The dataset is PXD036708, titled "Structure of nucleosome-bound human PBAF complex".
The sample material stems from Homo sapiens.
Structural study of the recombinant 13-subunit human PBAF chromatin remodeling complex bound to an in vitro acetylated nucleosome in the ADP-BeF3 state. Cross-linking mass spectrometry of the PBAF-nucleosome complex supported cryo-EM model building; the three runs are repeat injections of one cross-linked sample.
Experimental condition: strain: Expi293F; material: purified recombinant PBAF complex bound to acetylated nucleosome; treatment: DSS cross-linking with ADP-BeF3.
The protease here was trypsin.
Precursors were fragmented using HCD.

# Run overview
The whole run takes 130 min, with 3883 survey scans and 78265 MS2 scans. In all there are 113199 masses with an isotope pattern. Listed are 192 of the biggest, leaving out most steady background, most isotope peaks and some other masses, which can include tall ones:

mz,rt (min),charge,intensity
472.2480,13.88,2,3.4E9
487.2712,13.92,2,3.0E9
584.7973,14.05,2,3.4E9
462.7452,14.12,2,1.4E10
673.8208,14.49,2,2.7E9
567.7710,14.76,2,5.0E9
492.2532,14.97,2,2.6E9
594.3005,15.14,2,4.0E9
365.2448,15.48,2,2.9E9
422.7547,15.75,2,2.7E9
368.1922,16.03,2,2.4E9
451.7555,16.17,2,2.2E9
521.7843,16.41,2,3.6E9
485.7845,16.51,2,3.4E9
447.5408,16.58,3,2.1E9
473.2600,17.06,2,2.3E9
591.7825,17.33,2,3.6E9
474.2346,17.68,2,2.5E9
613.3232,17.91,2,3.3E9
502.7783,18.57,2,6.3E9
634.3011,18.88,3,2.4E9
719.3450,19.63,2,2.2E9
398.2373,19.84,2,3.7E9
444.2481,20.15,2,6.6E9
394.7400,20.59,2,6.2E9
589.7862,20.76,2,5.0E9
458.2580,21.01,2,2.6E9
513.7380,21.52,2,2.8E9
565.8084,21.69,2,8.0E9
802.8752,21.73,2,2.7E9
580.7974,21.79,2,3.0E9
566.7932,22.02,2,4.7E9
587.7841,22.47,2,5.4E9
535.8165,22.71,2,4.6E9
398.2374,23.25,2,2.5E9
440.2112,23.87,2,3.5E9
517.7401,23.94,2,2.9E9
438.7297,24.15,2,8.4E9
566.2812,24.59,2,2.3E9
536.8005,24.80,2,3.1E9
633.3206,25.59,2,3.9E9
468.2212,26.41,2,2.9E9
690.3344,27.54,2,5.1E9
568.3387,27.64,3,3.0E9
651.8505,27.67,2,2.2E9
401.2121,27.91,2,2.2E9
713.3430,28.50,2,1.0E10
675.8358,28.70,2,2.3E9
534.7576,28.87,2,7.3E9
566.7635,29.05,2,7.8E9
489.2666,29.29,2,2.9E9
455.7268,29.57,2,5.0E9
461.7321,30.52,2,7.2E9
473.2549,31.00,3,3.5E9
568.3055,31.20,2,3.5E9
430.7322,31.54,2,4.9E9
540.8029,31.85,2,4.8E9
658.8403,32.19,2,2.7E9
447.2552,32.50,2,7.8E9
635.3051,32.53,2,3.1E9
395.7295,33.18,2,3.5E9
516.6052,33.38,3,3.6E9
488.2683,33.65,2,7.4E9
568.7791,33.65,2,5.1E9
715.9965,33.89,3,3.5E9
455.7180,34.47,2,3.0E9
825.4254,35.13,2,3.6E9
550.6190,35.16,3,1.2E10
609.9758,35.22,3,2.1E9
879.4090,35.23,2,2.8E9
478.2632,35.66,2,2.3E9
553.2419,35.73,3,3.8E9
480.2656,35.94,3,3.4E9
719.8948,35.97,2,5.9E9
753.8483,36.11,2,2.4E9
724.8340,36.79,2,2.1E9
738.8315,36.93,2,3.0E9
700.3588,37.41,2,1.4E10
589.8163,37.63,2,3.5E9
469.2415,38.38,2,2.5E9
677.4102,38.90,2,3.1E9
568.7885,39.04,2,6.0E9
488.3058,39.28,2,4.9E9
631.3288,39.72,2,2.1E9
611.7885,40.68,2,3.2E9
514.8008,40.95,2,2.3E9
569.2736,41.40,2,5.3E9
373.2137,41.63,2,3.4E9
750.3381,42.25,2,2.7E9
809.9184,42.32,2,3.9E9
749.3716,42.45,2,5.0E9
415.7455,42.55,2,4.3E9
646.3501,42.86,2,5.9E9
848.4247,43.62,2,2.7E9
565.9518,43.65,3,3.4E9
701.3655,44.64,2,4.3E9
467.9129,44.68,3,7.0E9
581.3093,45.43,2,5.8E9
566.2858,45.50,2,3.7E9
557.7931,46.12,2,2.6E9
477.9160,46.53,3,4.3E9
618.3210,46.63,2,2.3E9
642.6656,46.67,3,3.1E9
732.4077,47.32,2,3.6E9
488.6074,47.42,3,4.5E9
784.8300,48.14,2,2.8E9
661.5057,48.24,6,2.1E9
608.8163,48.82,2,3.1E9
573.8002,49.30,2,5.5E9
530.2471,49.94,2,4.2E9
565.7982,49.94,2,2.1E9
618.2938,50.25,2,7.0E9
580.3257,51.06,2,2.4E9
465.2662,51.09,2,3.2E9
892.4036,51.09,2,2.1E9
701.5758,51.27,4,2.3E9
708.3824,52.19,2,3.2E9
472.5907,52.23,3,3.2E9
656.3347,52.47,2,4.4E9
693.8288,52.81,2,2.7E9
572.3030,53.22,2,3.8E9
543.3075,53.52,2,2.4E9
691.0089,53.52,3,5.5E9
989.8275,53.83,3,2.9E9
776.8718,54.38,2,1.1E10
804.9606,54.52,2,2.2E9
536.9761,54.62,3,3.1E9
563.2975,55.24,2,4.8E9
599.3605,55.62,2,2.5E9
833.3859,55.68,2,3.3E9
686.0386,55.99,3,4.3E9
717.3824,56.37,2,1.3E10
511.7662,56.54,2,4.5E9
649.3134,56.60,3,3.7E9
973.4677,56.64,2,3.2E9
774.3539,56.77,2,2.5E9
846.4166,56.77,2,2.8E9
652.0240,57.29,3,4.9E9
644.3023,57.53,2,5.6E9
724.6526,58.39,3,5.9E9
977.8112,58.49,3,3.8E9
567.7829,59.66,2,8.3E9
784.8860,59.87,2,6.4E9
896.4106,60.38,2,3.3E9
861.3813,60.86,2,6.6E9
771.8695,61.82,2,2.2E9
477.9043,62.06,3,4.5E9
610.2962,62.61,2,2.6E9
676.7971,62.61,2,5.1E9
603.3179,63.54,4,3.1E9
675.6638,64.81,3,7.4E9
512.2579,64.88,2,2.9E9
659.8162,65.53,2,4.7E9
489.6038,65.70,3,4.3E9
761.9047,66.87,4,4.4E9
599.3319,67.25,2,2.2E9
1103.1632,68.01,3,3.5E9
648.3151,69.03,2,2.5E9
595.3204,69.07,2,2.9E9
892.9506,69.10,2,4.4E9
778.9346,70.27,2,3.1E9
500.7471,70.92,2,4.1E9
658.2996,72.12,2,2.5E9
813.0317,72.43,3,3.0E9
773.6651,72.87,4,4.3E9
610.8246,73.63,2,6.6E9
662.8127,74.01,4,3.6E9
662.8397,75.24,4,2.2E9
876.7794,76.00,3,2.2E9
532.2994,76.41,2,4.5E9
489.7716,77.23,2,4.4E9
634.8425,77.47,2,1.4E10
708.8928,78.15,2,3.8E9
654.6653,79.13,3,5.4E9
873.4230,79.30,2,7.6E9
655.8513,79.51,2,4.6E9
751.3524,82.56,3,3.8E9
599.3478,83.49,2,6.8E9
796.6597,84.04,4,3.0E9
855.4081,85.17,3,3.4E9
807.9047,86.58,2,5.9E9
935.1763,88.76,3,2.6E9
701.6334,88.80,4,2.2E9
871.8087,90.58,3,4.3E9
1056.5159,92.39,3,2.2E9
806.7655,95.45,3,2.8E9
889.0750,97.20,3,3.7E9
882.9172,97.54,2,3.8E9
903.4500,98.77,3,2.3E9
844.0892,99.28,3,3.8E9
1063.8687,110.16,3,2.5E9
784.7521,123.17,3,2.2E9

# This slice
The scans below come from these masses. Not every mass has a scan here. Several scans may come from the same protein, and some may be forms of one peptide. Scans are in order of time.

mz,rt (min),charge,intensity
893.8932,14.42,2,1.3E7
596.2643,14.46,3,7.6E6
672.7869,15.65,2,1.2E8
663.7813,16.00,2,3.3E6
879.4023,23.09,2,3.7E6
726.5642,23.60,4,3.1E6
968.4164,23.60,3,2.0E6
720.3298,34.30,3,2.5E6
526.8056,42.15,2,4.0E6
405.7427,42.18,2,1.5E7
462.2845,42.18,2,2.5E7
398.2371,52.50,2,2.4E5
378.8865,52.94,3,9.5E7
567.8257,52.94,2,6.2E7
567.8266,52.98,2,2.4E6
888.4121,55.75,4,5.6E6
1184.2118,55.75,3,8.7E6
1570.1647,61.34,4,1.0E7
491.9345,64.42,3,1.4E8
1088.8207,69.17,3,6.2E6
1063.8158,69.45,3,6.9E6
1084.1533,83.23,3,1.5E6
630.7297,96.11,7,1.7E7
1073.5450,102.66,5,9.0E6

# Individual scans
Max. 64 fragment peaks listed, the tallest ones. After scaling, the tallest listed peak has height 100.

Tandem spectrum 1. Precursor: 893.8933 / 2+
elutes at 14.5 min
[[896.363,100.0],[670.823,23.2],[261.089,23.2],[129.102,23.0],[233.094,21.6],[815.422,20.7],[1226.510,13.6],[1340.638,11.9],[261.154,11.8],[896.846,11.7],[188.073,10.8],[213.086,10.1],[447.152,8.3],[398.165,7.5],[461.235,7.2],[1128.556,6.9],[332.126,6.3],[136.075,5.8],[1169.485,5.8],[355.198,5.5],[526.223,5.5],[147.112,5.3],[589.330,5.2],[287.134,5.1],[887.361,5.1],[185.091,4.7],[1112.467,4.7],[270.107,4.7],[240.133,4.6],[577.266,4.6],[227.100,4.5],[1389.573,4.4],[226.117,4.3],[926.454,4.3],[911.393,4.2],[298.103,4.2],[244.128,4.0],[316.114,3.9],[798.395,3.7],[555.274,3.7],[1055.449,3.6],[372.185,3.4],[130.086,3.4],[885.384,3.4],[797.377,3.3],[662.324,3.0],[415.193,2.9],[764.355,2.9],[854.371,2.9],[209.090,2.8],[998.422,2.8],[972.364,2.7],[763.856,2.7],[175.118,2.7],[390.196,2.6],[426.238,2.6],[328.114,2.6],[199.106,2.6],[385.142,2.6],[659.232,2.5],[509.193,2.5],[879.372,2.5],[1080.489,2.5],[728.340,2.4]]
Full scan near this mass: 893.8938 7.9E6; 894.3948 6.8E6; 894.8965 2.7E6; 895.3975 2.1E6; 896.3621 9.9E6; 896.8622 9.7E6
Peak labels: 147.112 y1 +K, 261.154 y2 +N, 390.196 y3 +E, 461.235 y4 +A, 589.330 y5 +K, 815.422 y7 +PE, 1128.556 y10 +GQQ, 1340.638 y12 +PD, 670.823 y12 2+, 728.340 y13 2+ +D, 763.856 y14 2+ +A, 261.089 b2 +ME, 332.126 b3 +A, 447.152 b4 +D, 659.232 b6 +PD, 972.364 b9 +GQQ, 129.102 y1-H2O, 130.086 y1-NH3, 244.128 y2-NH3, 372.185 y3-H2O, 798.395 y7-NH3, 926.454 y8-NH3, 233.094 a2, 885.384 precursor-NH3 2+, 270.107 internal PDG, 298.103 internal EAD-H2O, 316.114 internal EAD, 328.114 internal DPD, 355.198 internal PEK, 398.165 internal PDGQ, 526.223 internal PDGQQ, 555.274 internal PEKAE, 764.355 y14 2+ isotope
Putative peptide: MEADPDGQQPEKAENK
Assignment confidence: 99%
Source protein: SWI/SNF complex subunit SMARCC1 (SMARCC1, Q92922)

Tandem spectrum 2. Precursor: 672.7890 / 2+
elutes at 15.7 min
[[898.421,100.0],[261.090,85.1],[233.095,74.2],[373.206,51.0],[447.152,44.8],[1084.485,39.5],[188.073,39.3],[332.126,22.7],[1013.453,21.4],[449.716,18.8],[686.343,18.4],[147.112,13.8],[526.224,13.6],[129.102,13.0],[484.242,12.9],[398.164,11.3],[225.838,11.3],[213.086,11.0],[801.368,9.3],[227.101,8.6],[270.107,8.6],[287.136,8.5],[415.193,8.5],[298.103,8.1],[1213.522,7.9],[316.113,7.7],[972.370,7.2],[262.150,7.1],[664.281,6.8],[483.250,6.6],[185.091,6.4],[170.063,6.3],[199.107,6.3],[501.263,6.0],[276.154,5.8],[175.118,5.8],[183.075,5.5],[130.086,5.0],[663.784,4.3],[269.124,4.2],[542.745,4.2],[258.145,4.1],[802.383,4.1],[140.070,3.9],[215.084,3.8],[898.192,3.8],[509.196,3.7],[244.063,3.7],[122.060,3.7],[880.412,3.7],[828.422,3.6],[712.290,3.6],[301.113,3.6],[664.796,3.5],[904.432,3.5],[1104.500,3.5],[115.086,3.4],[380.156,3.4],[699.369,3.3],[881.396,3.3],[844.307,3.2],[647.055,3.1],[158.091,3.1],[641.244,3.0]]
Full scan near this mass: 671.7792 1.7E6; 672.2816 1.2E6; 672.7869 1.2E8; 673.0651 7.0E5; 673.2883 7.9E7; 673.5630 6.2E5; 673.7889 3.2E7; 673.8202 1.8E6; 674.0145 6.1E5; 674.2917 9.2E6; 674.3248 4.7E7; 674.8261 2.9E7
Relative to scan 1, this peptide measures about 442.21 Da lighter. Recurring here: that scan's b2, b3, b4, b9 and y1. Shifted by that mass, divided by the ion's charge: that scan's y7 to 373.206 (y3 here), y10 to 686.343 (y6 here), y12 to 898.421 (y8 here), y12 2+ to 449.716 (y8 2+ here), y14 2+ to 542.745 (y10 2+ here).
Peak labels: 147.112 y1 +K, 276.154 y2 +E, 373.206 y3 +P, 501.263 y4 +Q, 686.343 y6 +GQ, 801.368 y7 +D, 898.421 y8 +P, 449.716 y8 2+, 1013.453 y9 +D, 1084.485 y10 +A, 542.745 y10 2+, 1213.522 y11 +E, 261.090 b2 +ME, 332.126 b3 +A, 447.152 b4 +D, 844.307 b8, 972.370 b9 +Q, 129.102 y1-H2O, 130.086 y1-NH3, 258.145 y2-H2O, 483.250 y4-H2O, 484.242 y4-NH3, 880.412 y8-H2O, 881.396 y8-NH3, 233.095 a2, 663.784 precursor-H2O 2+, 664.281 precursor-NH3 2+, 185.091 internal DP-CO, 199.107 internal PE-CO, 213.086 internal DP, 227.101 internal PE, 270.107 internal PDG, 298.103 internal EAD-H2O, 301.113 internal DGQ, 316.113 internal EAD, 398.164 internal PDGQ, 526.224 internal PDGQQ
Putative peptide: MEADPDGQQPEK
Assignment confidence: 99%
Source protein: SWI/SNF complex subunit SMARCC1 (SMARCC1, Q92922)

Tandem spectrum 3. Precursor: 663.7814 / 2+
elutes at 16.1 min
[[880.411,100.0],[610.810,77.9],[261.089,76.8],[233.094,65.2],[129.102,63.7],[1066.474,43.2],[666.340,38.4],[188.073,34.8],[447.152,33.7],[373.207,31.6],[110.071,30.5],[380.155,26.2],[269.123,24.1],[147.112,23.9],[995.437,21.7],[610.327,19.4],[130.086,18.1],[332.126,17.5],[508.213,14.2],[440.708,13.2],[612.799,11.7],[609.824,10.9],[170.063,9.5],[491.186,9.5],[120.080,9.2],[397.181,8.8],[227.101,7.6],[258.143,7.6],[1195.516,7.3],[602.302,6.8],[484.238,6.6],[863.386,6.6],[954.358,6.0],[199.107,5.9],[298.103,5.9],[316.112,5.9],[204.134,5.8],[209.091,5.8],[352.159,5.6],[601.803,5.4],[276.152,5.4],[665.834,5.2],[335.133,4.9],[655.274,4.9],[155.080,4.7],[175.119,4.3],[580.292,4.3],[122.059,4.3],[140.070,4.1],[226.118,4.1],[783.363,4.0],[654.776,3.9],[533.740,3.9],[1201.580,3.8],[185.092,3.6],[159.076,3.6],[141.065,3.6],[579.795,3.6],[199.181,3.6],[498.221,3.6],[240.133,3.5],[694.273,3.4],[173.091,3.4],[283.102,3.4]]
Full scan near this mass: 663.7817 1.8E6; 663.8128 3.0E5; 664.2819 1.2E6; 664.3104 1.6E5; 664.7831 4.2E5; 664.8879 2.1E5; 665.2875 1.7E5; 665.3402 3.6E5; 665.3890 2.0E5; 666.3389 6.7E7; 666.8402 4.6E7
Against scan 2, this peptide measures about 18.02 Da lighter. Recurring here: that scan's b2, b3, b4, y1, y2 and y3. Shifted by that mass, divided by the ion's charge: that scan's b9 to 954.358, y7 to 783.363, y8 to 880.411, y8 2+ to 440.708, y9 to 995.437.
Peak labels: 147.112 y1 +K, 276.152 y2 +E, 373.207 y3 +P, 783.363 y7, 880.411 y8 +P, 440.708 y8 2+, 995.437 y9 +D, 498.221 y9 2+, 1066.474 y10 +A, 533.740 y10 2+, 1195.516 y11 +E, 261.089 b2 +ME, 332.126 b3 +A, 447.152 b4 +D, 954.358 b9, 129.102 y1-H2O, 130.086 y1-NH3, 258.143 y2-H2O, 484.238 y4-NH3, 863.386 y8-NH3, 233.094 a2, 654.776 precursor-H2O 2+, 655.274 precursor-NH3 2+, 199.107 internal PE-CO, 209.091 internal PE-H2O, 226.118 internal QP, 227.101 internal PE, 283.102 internal D[-18.0106]GQ, 298.103 internal EAD-H2O, 316.112 internal EAD, 380.155 internal PD[-18.0106]GQ, 508.213 internal PD[-18.0106]GQQ
Putative peptide: MEADPD[-18.0106]GQQPEK
Assignment confidence: 85%
Source protein: SWI/SNF complex subunit SMARCC1 (SMARCC1, Q92922)

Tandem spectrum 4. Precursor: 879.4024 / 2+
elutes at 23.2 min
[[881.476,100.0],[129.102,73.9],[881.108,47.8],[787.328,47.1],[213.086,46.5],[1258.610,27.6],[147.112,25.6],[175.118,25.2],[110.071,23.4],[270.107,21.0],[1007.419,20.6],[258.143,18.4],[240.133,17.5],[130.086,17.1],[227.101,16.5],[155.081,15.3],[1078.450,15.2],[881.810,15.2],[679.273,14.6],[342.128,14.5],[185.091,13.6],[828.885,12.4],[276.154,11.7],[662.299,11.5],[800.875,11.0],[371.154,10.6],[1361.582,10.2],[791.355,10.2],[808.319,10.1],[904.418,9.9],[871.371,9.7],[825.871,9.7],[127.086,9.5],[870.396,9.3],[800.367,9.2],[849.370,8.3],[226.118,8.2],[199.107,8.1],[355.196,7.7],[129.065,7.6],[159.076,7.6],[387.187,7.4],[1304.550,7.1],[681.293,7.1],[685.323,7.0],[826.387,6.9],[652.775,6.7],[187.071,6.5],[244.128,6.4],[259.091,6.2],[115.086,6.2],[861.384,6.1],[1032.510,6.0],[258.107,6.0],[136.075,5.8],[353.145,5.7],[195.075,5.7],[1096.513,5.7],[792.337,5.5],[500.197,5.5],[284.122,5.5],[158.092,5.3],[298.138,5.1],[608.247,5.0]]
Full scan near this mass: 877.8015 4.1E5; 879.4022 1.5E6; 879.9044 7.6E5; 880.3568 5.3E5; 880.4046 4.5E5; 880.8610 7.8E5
Peak labels: 147.112 y1 +K, 276.154 y2 +E, 662.299 y6, 904.418 y8 +LE, 1032.510 y9 +K, 1258.610 y11 +PE, 800.367 y14 2+ +PDE, 828.885 y15 2+ +G, 159.076 b2 +TG, 371.154 b4 +PD, 500.197 b5 +E, 1096.513 b10, 129.102 y1-H2O, 130.086 y1-NH3, 258.143 y2-H2O, 387.187 y3-H2O, 685.323 y12-H2O 2+, 353.145 b4-H2O, 870.396 precursor-H2O 2+, 258.107 internal EGA, 270.107 internal GPD, 342.128 internal PDE, 355.196 internal PEK, 800.875 y14 2+ isotope
Putative peptide: TGPDEPEKLEGAEEEK
Assignment confidence: 99%
Source protein: SWI/SNF complex subunit SMARCC1 (SMARCC1, Q92922)

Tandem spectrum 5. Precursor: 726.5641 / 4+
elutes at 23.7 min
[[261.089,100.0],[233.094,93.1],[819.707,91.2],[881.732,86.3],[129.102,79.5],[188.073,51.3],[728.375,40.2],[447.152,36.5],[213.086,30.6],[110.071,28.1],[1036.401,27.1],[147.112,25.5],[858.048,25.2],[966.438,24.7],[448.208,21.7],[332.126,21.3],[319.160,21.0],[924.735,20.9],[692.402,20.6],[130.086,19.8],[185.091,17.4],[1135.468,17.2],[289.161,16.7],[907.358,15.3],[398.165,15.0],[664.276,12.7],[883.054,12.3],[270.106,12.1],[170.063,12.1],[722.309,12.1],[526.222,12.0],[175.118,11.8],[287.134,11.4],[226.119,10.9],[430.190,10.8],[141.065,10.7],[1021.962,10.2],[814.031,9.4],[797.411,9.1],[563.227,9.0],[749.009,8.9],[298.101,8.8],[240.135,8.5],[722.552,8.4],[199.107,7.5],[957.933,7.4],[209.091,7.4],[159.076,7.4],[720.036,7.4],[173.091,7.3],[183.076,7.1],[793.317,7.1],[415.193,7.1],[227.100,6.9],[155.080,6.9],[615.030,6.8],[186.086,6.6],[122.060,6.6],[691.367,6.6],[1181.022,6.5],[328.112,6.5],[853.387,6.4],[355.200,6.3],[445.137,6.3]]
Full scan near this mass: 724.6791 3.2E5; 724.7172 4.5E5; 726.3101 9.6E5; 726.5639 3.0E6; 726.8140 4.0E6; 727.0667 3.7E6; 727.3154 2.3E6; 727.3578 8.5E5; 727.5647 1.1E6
Relative to scan 1, this peptide measures about 1116.46 Da heavier. The peaks in common include scan 1's b2, b3, b4 and y1.
Peak labels: 147.112 y1 +K, 319.160 y3 +GD, 563.227 y5 +DE, 664.276 y6 +T, 793.317 y7 +E, 907.358 y8 +N, 1036.401 y9 +E, 1135.468 y10 +V, 853.387 y15 2+, 966.438 y17 2+ +PE, 749.009 y20 3+ +GQQ, 819.707 y22 3+ +PD, 858.048 y23 3+ +D, 881.732 y24 3+ +A, 924.735 y25 3+ +E, 261.089 b2 +ME, 332.126 b3 +A, 447.152 b4 +D, 129.102 y1-H2O, 130.086 y1-NH3, 430.190 y4-H2O, 957.933 y17-NH3 2+, 1021.962 y18-NH3 2+, 233.094 a2, 722.309 precursor-NH3 4+, 185.091 internal DP-CO, 186.086 internal GQ, 199.107 internal PE-CO, 209.091 internal PE-H2O, 213.086 internal DP, 226.119 internal QP, 227.100 internal PE, 270.106 internal PDG, 328.112 internal DPD, 398.165 internal PDGQ, 526.222 internal PDGQQ
Putative peptide: MEADPDGQQPEKAENKVENETDEGDK
Assignment confidence: 99%
Source protein: SWI/SNF complex subunit SMARCC1 (SMARCC1, Q92922)

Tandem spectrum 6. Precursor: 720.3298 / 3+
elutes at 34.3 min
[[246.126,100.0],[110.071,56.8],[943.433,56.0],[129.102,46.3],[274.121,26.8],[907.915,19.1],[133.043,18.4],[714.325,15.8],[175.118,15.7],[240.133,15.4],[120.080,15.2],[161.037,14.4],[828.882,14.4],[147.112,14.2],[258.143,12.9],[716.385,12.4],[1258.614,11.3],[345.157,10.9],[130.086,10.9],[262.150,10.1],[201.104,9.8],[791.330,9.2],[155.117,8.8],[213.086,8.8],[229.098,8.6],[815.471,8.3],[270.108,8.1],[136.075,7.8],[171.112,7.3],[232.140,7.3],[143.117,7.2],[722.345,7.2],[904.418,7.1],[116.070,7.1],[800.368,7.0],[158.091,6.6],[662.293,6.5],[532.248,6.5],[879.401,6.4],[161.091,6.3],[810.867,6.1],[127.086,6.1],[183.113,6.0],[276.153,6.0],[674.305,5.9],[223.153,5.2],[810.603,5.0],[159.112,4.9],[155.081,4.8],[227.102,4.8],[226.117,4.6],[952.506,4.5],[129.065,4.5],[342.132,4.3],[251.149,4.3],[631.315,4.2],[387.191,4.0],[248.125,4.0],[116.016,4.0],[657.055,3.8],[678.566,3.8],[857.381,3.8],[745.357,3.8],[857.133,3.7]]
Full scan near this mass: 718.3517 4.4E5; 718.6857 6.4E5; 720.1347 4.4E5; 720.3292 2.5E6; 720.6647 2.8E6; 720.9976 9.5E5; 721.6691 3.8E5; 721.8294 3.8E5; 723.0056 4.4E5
Compared with scan 4, the neutral mass is about 401.18 Da heavier. The peaks in common include that scan's y1, y2, y6, y8, y11, y14 2+ and y15 2+.
Peak labels: 147.112 y1 +K, 276.153 y2 +E, 662.293 y6, 791.330 y7 +E, 904.418 y8 +L, 1258.614 y11 +PEK, 800.368 y14 2+ +PDE, 828.882 y15 2+ +G, 879.401 y16 2+ +T, 907.915 y17 2+ +G, 943.433 y18 2+ +A, 274.121 b2 +C[+57.0215]I, 345.157 b3 +A, 129.102 y1-H2O, 130.086 y1-NH3, 258.143 y2-H2O, 387.191 y3-H2O, 133.043 a1, 246.126 a2, 714.325 precursor-H2O 3+, 127.086 internal GP-CO, 129.065 internal AG, 155.081 internal GP, 213.086 internal PD, 227.102 internal EP, 270.108 internal GPD
Putative peptide: C[+57.0215]IAGTGPDEPEKLEGAEEEK
Assignment confidence: 99%
Source protein: SWI/SNF complex subunit SMARCC1 (SMARCC1, Q92922)

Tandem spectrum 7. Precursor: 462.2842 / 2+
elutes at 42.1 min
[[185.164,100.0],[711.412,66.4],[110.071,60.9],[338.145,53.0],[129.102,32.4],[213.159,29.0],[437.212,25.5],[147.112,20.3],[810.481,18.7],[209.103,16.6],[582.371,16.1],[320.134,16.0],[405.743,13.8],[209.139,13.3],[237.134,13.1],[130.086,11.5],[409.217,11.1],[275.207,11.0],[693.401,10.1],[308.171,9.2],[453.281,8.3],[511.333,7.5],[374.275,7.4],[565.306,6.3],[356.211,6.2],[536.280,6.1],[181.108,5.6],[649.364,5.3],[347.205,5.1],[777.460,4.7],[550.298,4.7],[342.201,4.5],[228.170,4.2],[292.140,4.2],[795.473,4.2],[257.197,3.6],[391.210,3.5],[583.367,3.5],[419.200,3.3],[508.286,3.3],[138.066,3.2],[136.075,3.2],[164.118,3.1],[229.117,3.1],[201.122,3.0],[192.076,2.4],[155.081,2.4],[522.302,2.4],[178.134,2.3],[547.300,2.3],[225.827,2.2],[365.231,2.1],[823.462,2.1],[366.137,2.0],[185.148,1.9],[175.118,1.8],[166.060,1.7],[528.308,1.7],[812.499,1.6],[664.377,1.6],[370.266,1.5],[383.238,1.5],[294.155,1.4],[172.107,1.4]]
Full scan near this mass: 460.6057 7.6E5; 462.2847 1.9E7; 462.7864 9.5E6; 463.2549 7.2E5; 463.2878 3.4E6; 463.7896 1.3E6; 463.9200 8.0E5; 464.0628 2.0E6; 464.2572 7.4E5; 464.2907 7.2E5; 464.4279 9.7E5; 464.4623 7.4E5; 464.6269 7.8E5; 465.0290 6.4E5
Peak labels: 147.112 y1 +K, 275.207 y2 +K, 374.275 y3 +V, 511.333 y4 +H, 582.371 y5 +A, 711.412 y6 +E, 356.211 y6 2+, 810.481 y7 +V, 405.743 y7 2+, 213.159 b2 +LV, 342.201 b3 +E, 550.298 b5 +AH, 649.364 b6 +V, 777.460 b7 +K, 129.102 y1-H2O, 130.086 y1-NH3, 257.197 y2-H2O, 693.401 y6-H2O, 347.205 y6-H2O 2+, 185.164 a2, 522.302 a5, 453.281 precursor-H2O 2+, 181.108 internal AH-CO, 201.122 internal VE-CO, 209.103 internal AH, 209.139 internal HV-CO, 228.170 internal VK, 229.117 internal VE, 237.134 internal HV, 308.171 internal AHV, 320.134 internal EAH-H2O, 338.145 internal EAH, 365.231 internal HVK, 437.212 internal VEAH, 110.071 imm(H)
Putative peptide: LVEAHVKK
Assignment confidence: 99%
Source protein: SWI/SNF complex subunit SMARCC1 (SMARCC1, Q92922)

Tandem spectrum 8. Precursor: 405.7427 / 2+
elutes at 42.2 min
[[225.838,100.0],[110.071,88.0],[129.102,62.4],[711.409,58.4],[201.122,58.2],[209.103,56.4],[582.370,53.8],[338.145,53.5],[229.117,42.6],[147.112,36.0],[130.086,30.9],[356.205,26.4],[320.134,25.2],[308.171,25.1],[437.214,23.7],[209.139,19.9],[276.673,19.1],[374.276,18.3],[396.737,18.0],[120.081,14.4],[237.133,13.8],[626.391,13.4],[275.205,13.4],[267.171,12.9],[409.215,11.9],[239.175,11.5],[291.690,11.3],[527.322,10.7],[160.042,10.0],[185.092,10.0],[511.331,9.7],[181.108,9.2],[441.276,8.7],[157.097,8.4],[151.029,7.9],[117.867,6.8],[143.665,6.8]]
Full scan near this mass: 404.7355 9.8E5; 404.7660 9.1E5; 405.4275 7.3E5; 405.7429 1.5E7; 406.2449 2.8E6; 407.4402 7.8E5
Against scan 7, the neutral mass is about 113.08 Da lighter. The two peak together, so the shorter may have broken off the longer in the ion source. Recurring here: that scan's y1, y2, y3, y4, y5, y6 and y6 2+. Moved by the same mass: that scan's b3 to 229.117 (b2 here), b5 to 437.214 (b4 here).
Peak labels: 147.112 y1 +K, 275.205 y2 +K, 374.276 y3 +V, 511.331 y4 +H, 582.370 y5 +A, 291.690 y5 2+, 711.409 y6 +E, 356.205 y6 2+, 229.117 b2 +VE, 437.214 b4 +AH, 129.102 y1-H2O, 130.086 y1-NH3, 201.122 a2, 409.215 a4, 396.737 precursor-H2O 2+, 181.108 internal AH-CO, 209.103 internal AH, 209.139 internal HV-CO, 237.133 internal HV, 308.171 internal AHV, 320.134 internal EAH-H2O, 338.145 internal EAH, 110.071 imm(H)
Putative peptide: VEAHVKK
Assignment confidence: 99%
Source protein: SWI/SNF complex subunit SMARCC1 (SMARCC1, Q92922)

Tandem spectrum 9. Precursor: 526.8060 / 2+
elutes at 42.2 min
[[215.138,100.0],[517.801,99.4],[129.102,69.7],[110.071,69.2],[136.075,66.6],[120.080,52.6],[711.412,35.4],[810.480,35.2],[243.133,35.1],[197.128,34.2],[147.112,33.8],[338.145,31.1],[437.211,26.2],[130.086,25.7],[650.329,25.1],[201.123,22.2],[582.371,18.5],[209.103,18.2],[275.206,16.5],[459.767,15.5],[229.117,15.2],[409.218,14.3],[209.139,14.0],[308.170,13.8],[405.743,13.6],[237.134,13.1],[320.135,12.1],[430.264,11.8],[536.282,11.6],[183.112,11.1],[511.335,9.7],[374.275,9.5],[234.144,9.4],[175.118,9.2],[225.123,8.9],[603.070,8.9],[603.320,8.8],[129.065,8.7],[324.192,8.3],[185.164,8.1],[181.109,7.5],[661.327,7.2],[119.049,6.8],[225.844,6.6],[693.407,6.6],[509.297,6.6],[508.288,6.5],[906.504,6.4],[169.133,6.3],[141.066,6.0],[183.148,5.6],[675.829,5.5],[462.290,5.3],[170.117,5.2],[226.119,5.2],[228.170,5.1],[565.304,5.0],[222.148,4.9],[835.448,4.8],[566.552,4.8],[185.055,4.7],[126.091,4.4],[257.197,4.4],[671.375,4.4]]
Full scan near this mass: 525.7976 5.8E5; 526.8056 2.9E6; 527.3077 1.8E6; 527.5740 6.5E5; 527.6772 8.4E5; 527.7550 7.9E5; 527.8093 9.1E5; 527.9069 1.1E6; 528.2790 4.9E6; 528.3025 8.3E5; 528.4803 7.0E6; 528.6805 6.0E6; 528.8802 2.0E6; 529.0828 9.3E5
Against scan 7, this peptide measures about 129.04 Da heavier. Recurring here: scan 7's y1, y2, y3, y4, y5, y6, y7 and y7 2+. Moved by the same mass: that scan's b7 to 906.504 (b8 here).
Peak labels: 147.112 y1 +K, 275.206 y2 +K, 374.275 y3 +V, 511.335 y4 +H, 582.371 y5 +A, 711.412 y6 +E, 810.480 y7 +V, 405.743 y7 2+, 462.290 y8 2+ +L, 243.133 b2 +EL, 906.504 b8, 129.102 y1-H2O, 130.086 y1-NH3, 257.197 y2-H2O, 693.407 y6-H2O, 225.123 b2-H2O, 324.192 b3-H2O, 661.327 b6-H2O, 215.138 a2, 517.801 precursor-H2O 2+, 181.109 internal AH-CO, 201.123 internal VE-CO, 209.103 internal AH, 209.139 internal HV-CO, 228.170 internal VK, 229.117 internal VE, 237.134 internal HV, 308.170 internal AHV, 320.135 internal EAH-H2O, 338.145 internal EAH, 437.211 internal VEAH, 110.071 imm(H)
Putative peptide: ELVEAHVKK
Assignment confidence: 99%
Source protein: SWI/SNF complex subunit SMARCC1 (SMARCC1, Q92922)

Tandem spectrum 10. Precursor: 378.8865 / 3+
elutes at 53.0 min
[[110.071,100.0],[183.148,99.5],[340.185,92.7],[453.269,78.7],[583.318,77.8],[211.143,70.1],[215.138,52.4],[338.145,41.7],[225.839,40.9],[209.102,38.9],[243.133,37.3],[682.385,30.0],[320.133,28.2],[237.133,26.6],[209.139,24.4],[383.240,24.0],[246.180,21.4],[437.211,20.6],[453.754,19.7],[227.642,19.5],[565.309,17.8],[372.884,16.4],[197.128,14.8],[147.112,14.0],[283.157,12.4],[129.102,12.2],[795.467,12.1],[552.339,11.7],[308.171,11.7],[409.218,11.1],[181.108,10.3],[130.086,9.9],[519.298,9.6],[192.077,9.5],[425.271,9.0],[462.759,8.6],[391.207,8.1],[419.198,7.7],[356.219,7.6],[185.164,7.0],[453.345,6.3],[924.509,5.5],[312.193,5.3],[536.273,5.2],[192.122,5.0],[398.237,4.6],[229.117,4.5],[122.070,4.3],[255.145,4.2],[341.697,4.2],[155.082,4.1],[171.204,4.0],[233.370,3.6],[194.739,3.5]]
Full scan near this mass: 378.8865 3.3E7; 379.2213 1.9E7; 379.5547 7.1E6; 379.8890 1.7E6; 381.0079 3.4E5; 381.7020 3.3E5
Peak labels: 147.112 y1 +K, 246.180 y2 +V, 383.240 y3 +H, 192.122 y3 2+, 227.642 y4 2+ +A, 583.318 y5 +E, 682.385 y6 +V, 341.697 y6 2+, 795.467 y7 +L, 398.237 y7 2+, 924.509 y8 +E, 462.759 y8 2+, 519.298 y9 2+ +L, 211.143 b2 +PL, 340.185 b3 +E, 453.269 b4 +L, 552.339 b5 +V, 129.102 y1-H2O, 130.086 y1-NH3, 565.309 y5-H2O, 283.157 y5-H2O 2+, 453.754 y8-H2O 2+, 183.148 a2, 312.193 a3, 372.884 precursor-H2O 3+, 181.108 internal AH-CO, 209.102 internal AH, 209.139 internal HV-CO, 215.138 internal LE-CO, 229.117 internal VE, 237.133 internal HV, 243.133 internal LE, 308.171 internal AHV, 320.133 internal EAH-H2O, 338.145 internal EAH, 356.219 internal LEL, 437.211 internal VEAH, 110.071 imm(H)
Putative peptide: PLELVEAHVK
Assignment confidence: 99%
Source protein: SWI/SNF complex subunit SMARCC1 (SMARCC1, Q92922)

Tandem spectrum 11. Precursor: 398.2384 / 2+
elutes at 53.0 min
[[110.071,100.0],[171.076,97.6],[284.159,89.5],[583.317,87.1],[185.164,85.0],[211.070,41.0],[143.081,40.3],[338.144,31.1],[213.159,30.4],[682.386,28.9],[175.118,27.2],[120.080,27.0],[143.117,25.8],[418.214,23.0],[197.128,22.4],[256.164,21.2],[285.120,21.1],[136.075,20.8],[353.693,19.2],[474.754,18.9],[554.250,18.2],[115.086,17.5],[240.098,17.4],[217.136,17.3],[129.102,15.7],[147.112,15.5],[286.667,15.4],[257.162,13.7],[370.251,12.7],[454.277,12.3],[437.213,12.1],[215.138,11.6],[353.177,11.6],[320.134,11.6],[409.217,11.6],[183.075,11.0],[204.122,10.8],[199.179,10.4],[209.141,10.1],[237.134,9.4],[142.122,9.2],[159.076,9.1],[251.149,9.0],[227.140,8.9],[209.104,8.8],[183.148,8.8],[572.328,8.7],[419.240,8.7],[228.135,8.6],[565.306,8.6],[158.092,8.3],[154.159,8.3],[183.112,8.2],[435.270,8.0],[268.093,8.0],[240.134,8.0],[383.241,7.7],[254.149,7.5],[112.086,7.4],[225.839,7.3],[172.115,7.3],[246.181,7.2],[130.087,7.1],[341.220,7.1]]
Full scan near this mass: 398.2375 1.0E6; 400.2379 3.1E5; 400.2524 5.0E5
Compared with scan 7, this peptide measures about 128.09 Da lighter. Recurring here: that scan's b2 and y1. Moved by the same mass: scan 7's y3 to 246.181 (y2 here), y4 to 383.241 (y3 here), y5 to 454.277 (y4 here), y6 to 583.317 (y5 here), y7 to 682.386 (y6 here).
Peak labels: 147.112 y1 +K, 246.181 y2 +V, 383.241 y3 +H, 454.277 y4 +A, 583.317 y5 +E, 682.386 y6 +V, 213.159 b2 +LV, 129.102 y1-H2O, 130.087 y1-NH3, 565.306 y5-H2O, 185.164 a2, 320.134 internal EAH-H2O, 338.144 internal EAH, 437.213 internal VEAH, 110.071 imm(H)
Putative peptide: LVEAHVK
Assignment confidence: 99%
Source protein: SWI/SNF complex subunit SMARCC1 (SMARCC1, Q92922)

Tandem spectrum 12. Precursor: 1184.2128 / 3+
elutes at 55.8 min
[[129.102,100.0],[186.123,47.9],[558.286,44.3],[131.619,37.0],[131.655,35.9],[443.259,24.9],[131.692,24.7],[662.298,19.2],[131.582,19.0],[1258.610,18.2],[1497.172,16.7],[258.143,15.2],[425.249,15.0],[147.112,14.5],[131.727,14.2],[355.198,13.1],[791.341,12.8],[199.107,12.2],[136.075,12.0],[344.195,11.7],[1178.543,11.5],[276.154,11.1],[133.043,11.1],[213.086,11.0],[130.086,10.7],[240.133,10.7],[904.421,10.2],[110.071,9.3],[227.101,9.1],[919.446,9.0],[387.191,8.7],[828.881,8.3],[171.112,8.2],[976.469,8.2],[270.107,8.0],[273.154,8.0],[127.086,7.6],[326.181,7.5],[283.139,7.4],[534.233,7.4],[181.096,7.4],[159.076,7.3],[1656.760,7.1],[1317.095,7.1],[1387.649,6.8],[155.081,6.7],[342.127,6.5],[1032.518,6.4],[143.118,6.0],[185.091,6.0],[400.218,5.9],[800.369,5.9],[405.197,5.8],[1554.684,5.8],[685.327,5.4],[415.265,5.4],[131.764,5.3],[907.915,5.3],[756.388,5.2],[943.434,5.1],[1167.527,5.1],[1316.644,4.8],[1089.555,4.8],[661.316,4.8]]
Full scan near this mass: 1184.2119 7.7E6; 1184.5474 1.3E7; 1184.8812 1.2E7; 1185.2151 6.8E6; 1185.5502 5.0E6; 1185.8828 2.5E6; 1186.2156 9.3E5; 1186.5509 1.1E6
Compared with scan 6, the neutral mass is about 1391.65 Da heavier. Shared peaks include that scan's y6, y7, y8, y11, y14 2+, y15 2+, y17 2+ and y18 2+.
Peak labels: 147.112 y1 +K, 276.154 y2 +E, 405.197 y3 +E, 534.233 y4 +E, 662.298 y6 +GA, 791.341 y7 +E, 904.421 y8 +L, 1032.518 y9 +K, 1258.610 y11 +PE, 1387.649 y12 +E, 800.369 y14 2+ +PD, 1656.760 y15 +G, 828.881 y15 2+, 907.915 y17 2+ +GT, 943.434 y18 2+ +A, 1497.172 y28 2+, 1554.684 y29 2+ +D, 159.076 b2 +AS, 344.195 b4 +GK, 443.259 b5 +V, 558.286 b6 +D, 756.388 b8 +PT, 919.446 b9 +Y, 976.469 b10 +G, 1089.555 b11 +L, 129.102 y1-H2O, 130.086 y1-NH3, 258.143 y2-H2O, 685.327 y12-H2O 2+, 326.181 b4-H2O, 425.249 b5-H2O, 415.265 a5, 1178.543 precursor-NH3 3+, 127.086 internal GP-CO, 143.118 internal GL-CO, 155.081 internal GP, 171.112 internal GL, 181.096 internal PT-H2O, 185.091 internal DP-CO, 186.123 internal GK, 199.107 internal PT, 213.086 internal DP, 227.101 internal EP, 270.107 internal GPD, 273.154 internal SGK, 342.127 internal PDE, 355.198 internal PEK, 400.218 internal GKVD, 661.316 internal PTYGLE, 133.043 imm(C(cam)), 136.075 imm(Y)
Putative peptide: ASGKVDPTYGLESSC[+57.0215]IAGTGPDEPEKLEGAEEEK
Assignment confidence: 99%
Source protein: SWI/SNF complex subunit SMARCC1 (SMARCC1, Q92922)

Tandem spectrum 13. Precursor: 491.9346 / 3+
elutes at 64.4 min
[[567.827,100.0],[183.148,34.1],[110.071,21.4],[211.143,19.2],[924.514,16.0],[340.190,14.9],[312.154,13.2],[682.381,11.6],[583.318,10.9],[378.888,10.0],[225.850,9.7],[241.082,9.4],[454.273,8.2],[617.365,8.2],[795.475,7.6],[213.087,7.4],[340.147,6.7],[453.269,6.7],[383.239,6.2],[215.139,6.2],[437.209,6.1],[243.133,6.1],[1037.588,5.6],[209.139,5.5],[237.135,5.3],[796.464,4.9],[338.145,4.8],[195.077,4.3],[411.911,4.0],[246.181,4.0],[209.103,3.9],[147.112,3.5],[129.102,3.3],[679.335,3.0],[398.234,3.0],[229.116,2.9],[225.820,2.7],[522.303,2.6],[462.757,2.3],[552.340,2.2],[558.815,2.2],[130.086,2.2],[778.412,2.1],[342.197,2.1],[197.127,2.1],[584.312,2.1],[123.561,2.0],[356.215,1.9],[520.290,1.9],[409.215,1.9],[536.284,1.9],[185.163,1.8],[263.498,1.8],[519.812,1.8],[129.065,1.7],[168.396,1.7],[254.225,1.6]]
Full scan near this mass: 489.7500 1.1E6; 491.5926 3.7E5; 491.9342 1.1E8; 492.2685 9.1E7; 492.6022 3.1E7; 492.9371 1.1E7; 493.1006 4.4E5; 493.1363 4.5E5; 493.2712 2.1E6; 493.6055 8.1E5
Relative to scan 10, the neutral mass is about 339.14 Da heavier. Recurring here: scan 10's y2, y3, y5, y6, y7, y7 2+, y8 and y8 2+. Moved by the same mass: that scan's b3 to 679.335 (b6 here).
Peak labels: 147.112 y1 +K, 246.181 y2 +V, 383.239 y3 +H, 454.273 y4 +A, 583.318 y5 +E, 682.381 y6 +V, 795.475 y7 +L, 398.234 y7 2+, 924.514 y8 +E, 462.757 y8 2+, 1037.588 y9 +L, 567.827 y10 2+ +P, 378.888 y10 3+, 617.365 y11 2+ +V, 411.911 y11 3+, 241.082 b2 +[-18.0106]-EE, 340.147 b3 +V, 437.209 b4 +P, 679.335 b6 +LE, 129.102 y1-H2O, 130.086 y1-NH3, 558.815 y10-H2O 2+, 213.087 a2, 312.154 a3, 183.148 internal PL-CO, 197.127 internal VP, 209.103 internal AH, 209.139 internal HV-CO, 211.143 internal PL, 215.139 internal LE-CO, 229.116 internal EV, 237.135 internal HV, 243.133 internal LE, 338.145 internal EAH, 356.215 internal LEL, 453.269 internal PLEL, 552.340 internal PLELV, 110.071 imm(H)
Putative peptide: [-18.0106]-EEVPLELVEAHVK
Assignment confidence: 75%
Source protein: SWI/SNF complex subunit SMARCC1 (SMARCC1, Q92922), if the peptide is right

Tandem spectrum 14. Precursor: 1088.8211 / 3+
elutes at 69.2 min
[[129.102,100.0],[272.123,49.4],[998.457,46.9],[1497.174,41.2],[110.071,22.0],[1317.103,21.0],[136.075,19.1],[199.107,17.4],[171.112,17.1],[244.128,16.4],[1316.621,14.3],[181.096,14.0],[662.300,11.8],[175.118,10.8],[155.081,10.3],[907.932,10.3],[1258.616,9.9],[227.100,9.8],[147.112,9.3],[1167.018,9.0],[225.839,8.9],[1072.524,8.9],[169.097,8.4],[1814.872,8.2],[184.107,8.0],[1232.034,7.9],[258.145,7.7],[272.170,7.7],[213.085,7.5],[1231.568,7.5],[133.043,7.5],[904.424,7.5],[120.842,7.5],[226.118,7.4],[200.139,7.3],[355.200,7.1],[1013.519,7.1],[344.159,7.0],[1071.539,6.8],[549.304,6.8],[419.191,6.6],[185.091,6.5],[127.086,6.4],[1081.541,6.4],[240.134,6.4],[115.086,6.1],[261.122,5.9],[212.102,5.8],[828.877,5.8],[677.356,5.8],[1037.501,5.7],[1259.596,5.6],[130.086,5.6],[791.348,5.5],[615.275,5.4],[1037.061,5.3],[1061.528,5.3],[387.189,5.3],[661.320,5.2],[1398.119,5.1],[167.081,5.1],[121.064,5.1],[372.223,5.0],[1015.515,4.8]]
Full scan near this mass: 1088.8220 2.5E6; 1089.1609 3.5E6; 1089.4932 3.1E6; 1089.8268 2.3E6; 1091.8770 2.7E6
Peak labels: 147.112 y1 +K, 662.300 y6, 791.348 y7 +E, 904.424 y8 +L, 1258.616 y11 +PEK, 828.877 y15 2+, 907.932 y17 2+ +GT, 1167.018 y22 2+, 1231.568 y23 2+ +E, 1316.621 y25 2+ +GL, 1398.119 y26 2+ +Y, 1497.174 y28 2+ +PT, 998.457 y28 3+, 272.123 b2 +[+57.0215]-VD, 130.086 y1-NH3, 258.145 y2-H2O, 387.189 y3-H2O, 615.275 b5-H2O, 129.102 a1, 244.128 a2, 127.086 internal GP-CO, 155.081 internal GP, 171.112 internal GL, 181.096 internal PT-H2O, 185.091 internal DP-CO, 199.107 internal PT, 213.085 internal DP, 227.100 internal EP, 419.191 internal PTYG, 661.320 internal PTYGLE, 133.043 imm(C(cam)), 136.075 imm(Y)
Putative peptide: [+57.0215]-VDPTYGLESSC[+57.0215]IAGTGPDEPEKLEGAEEEK
Assignment confidence: 35%
Source protein: SWI/SNF complex subunit SMARCC1 (SMARCC1, Q92922), if the peptide is right

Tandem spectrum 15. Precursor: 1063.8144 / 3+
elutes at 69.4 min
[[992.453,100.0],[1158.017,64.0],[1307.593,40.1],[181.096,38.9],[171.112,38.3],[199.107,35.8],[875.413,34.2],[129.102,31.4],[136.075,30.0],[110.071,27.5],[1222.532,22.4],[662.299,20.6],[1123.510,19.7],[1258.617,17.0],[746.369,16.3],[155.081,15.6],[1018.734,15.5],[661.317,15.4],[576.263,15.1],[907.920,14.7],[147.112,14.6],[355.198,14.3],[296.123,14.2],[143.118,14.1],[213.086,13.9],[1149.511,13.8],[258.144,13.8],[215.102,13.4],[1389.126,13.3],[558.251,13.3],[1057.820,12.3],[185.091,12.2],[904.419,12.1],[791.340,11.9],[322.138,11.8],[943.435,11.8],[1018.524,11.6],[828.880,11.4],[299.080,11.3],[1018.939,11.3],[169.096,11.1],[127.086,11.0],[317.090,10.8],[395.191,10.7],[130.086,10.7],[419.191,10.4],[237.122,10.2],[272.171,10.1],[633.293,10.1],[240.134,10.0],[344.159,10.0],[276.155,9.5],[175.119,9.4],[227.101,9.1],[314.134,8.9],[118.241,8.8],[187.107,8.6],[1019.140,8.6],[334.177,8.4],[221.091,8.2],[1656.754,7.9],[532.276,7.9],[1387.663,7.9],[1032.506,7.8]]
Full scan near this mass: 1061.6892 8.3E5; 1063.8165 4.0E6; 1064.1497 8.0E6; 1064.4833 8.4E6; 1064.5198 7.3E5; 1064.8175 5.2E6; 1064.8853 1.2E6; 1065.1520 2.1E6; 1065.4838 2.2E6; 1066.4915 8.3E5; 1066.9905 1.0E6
Compared with scan 12, this peptide measures about 361.20 Da lighter. The peaks in common include that scan's y8, y9, y11, y12, y15, y15 2+, y17 2+ and y18 2+.
Peak labels: 147.112 y1 +K, 276.155 y2 +E, 662.299 y6, 791.340 y7 +E, 904.419 y8 +L, 1032.506 y9 +K, 1258.617 y11 +PE, 1387.663 y12 +E, 1656.754 y15 +GPD, 828.880 y15 2+, 907.920 y17 2+ +GT, 943.435 y18 2+ +A, 1123.510 y21 2+ +SC[+57.0215]I, 1158.017 y22 2+ +S[-18.0106], 1222.532 y23 2+ +E, 1307.593 y25 2+ +GL, 1389.126 y26 2+ +Y, 992.453 y28 3+ +PT, 215.102 b2 +VD, 576.263 b5 +PTY, 633.293 b6 +G, 746.369 b7 +L, 875.413 b8 +E, 129.102 y1-H2O, 130.086 y1-NH3, 258.144 y2-H2O, 1149.511 y22-NH3 2+, 395.191 b4-H2O, 558.251 b5-H2O, 187.107 a2, 1057.820 precursor-H2O 3+, 127.086 internal GP-CO, 143.118 internal GL-CO, 155.081 internal GP, 171.112 internal GL, 181.096 internal PT-H2O, 185.091 internal DP-CO, 199.107 internal PT, 213.086 internal DP, 221.091 internal YG, 227.101 internal EP, 296.123 internal DPT-H2O, 299.080 internal S[-18.0106]SC[+57.0215]-H2O, 314.134 internal DPT, 317.090 internal S[-18.0106]SC[+57.0215], 322.138 internal TYG, 334.177 internal YGL, 355.198 internal PEK, 419.191 internal PTYG, 532.276 internal PTYGL, 661.317 internal PTYGLE, 136.075 imm(Y)
Putative peptide: VDPTYGLES[-18.0106]SC[+57.0215]IAGTGPDEPEKLEGAEEEK
Assignment confidence: 80%
Also possible: VDPTYGLESS[-18.0106]C[+57.0215]IAGTGPDEPEKLEGAEEEK (5%)
Source protein: SWI/SNF complex subunit SMARCC1 (SMARCC1, Q92922)

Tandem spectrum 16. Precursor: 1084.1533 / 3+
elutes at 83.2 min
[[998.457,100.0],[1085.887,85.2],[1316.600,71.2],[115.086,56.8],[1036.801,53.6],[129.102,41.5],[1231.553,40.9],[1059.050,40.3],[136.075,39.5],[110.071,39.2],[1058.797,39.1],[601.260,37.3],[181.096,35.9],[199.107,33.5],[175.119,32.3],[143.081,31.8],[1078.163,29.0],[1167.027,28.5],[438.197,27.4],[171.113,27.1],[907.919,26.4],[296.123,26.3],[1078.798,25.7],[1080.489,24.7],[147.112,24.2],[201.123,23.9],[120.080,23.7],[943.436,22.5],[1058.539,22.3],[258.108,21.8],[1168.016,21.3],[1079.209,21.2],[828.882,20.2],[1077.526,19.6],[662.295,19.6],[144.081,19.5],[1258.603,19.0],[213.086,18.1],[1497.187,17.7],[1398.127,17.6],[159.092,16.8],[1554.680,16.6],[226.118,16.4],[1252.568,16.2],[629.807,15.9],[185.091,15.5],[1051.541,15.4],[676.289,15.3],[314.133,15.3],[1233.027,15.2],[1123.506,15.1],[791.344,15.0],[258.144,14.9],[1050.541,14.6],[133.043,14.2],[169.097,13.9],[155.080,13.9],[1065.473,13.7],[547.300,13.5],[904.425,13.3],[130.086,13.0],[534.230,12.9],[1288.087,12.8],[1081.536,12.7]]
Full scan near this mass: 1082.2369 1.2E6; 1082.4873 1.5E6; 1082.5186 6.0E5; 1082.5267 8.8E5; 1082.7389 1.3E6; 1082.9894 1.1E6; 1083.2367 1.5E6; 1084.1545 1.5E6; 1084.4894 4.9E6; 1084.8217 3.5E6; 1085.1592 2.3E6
Compared with scan 12, this peptide measures about 300.18 Da lighter. Shared peaks include that scan's y7, y8, y11, y15 2+, y17 2+, y18 2+, y28 2+ and y29 2+. Shifted by that mass: that scan's b5 to 143.081 (b1 here), b6 to 258.108 (b2 here), b10 to 676.289 (b6 here).
Peak labels: 147.112 y1 +K, 534.230 y4 +EEE, 662.295 y6 +GA, 791.344 y7 +E, 904.425 y8 +L, 1258.603 y11 +PEK, 629.807 y11 2+, 828.882 y15 2+, 907.919 y17 2+ +GT, 943.436 y18 2+ +A, 1123.506 y21 2+ +SC[+57.0215]I, 1167.027 y22 2+ +S, 1231.553 y23 2+ +E, 1288.087 y24 2+ +L, 1316.600 y25 2+ +G, 1398.127 y26 2+ +Y, 1497.187 y28 2+ +PT, 998.457 y28 3+, 1554.680 y29 2+ +D, 1036.801 y29 3+, 143.081 b1 +[+43.0058]-V, 258.108 b2 +D, 676.289 b6, 129.102 y1-H2O, 130.086 y1-NH3, 258.144 y2-H2O, 438.197 b4-H2O, 601.260 b5-H2O, 115.086 a1, 1078.163 precursor-H2O 3+, 155.080 internal GP, 171.113 internal GL, 181.096 internal PT-H2O, 185.091 internal DP-CO, 199.107 internal PT, 213.086 internal DP, 296.123 internal DPT-H2O, 314.133 internal DPT, 133.043 imm(C(cam)), 136.075 imm(Y)
Putative peptide: [+43.0058]-VDPTYGLESSC[+57.0215]IAGTGPDEPEKLEGAEEEK
Assignment confidence: 80%
Source protein: SWI/SNF complex subunit SMARCC1 (SMARCC1, Q92922), if the peptide is right

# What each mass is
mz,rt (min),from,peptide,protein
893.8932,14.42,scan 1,MEADPDGQQPEKAENK,SMARCC1
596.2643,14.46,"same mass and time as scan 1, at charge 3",MEADPDGQQPEKAENK,SMARCC1
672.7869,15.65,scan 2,MEADPDGQQPEK,SMARCC1
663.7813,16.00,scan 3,MEADPD[-18.0106]GQQPEK,SMARCC1
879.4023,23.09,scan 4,TGPDEPEKLEGAEEEK,SMARCC1
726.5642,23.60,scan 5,MEADPDGQQPEKAENKVENETDEGDK,SMARCC1
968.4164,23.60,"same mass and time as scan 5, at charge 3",MEADPDGQQPEKAENKVENETDEGDK,SMARCC1
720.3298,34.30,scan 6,C[+57.0215]IAGTGPDEPEKLEGAEEEK,SMARCC1
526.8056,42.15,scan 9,ELVEAHVKK,SMARCC1
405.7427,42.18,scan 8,VEAHVKK,SMARCC1
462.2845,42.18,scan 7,LVEAHVKK,SMARCC1
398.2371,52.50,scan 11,LVEAHVK,SMARCC1
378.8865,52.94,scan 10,PLELVEAHVK,SMARCC1
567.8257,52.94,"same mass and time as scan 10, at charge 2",PLELVEAHVK,SMARCC1
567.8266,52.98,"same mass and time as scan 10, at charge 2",PLELVEAHVK,SMARCC1
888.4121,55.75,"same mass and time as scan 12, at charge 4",ASGKVDPTYGLESSC[+57.0215]IAGTGPDEPEKLEGAEEEK,SMARCC1
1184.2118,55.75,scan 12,ASGKVDPTYGLESSC[+57.0215]IAGTGPDEPEKLEGAEEEK,SMARCC1
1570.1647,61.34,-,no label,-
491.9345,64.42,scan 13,[-18.0106]-EEVPLELVEAHVK (uncertain),"SMARCC1, if the peptide is right"
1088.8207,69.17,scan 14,[+57.0215]-VDPTYGLESSC[+57.0215]IAGTGPDEPEKLEGAEEEK (only a guess),"SMARCC1, if the peptide is right"
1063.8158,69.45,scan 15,VDPTYGLES[-18.0106]SC[+57.0215]IAGTGPDEPEKLEGAEEEK (site uncertain),SMARCC1
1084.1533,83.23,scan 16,[+43.0058]-VDPTYGLESSC[+57.0215]IAGTGPDEPEKLEGAEEEK (uncertain),"SMARCC1, if the peptide is right"
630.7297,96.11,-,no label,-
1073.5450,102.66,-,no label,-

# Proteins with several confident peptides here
- Scans 1, 2, 3, 4, 5, 6, 7, 8, 9, 10, 11, 12 and 15: 12 peptides of SWI/SNF complex subunit SMARCC1 (SMARCC1, Q92922). These scans cover residues 730-740 and 747-806 of its 1105 residues. Scans 13, 14 and 16 may belong here too.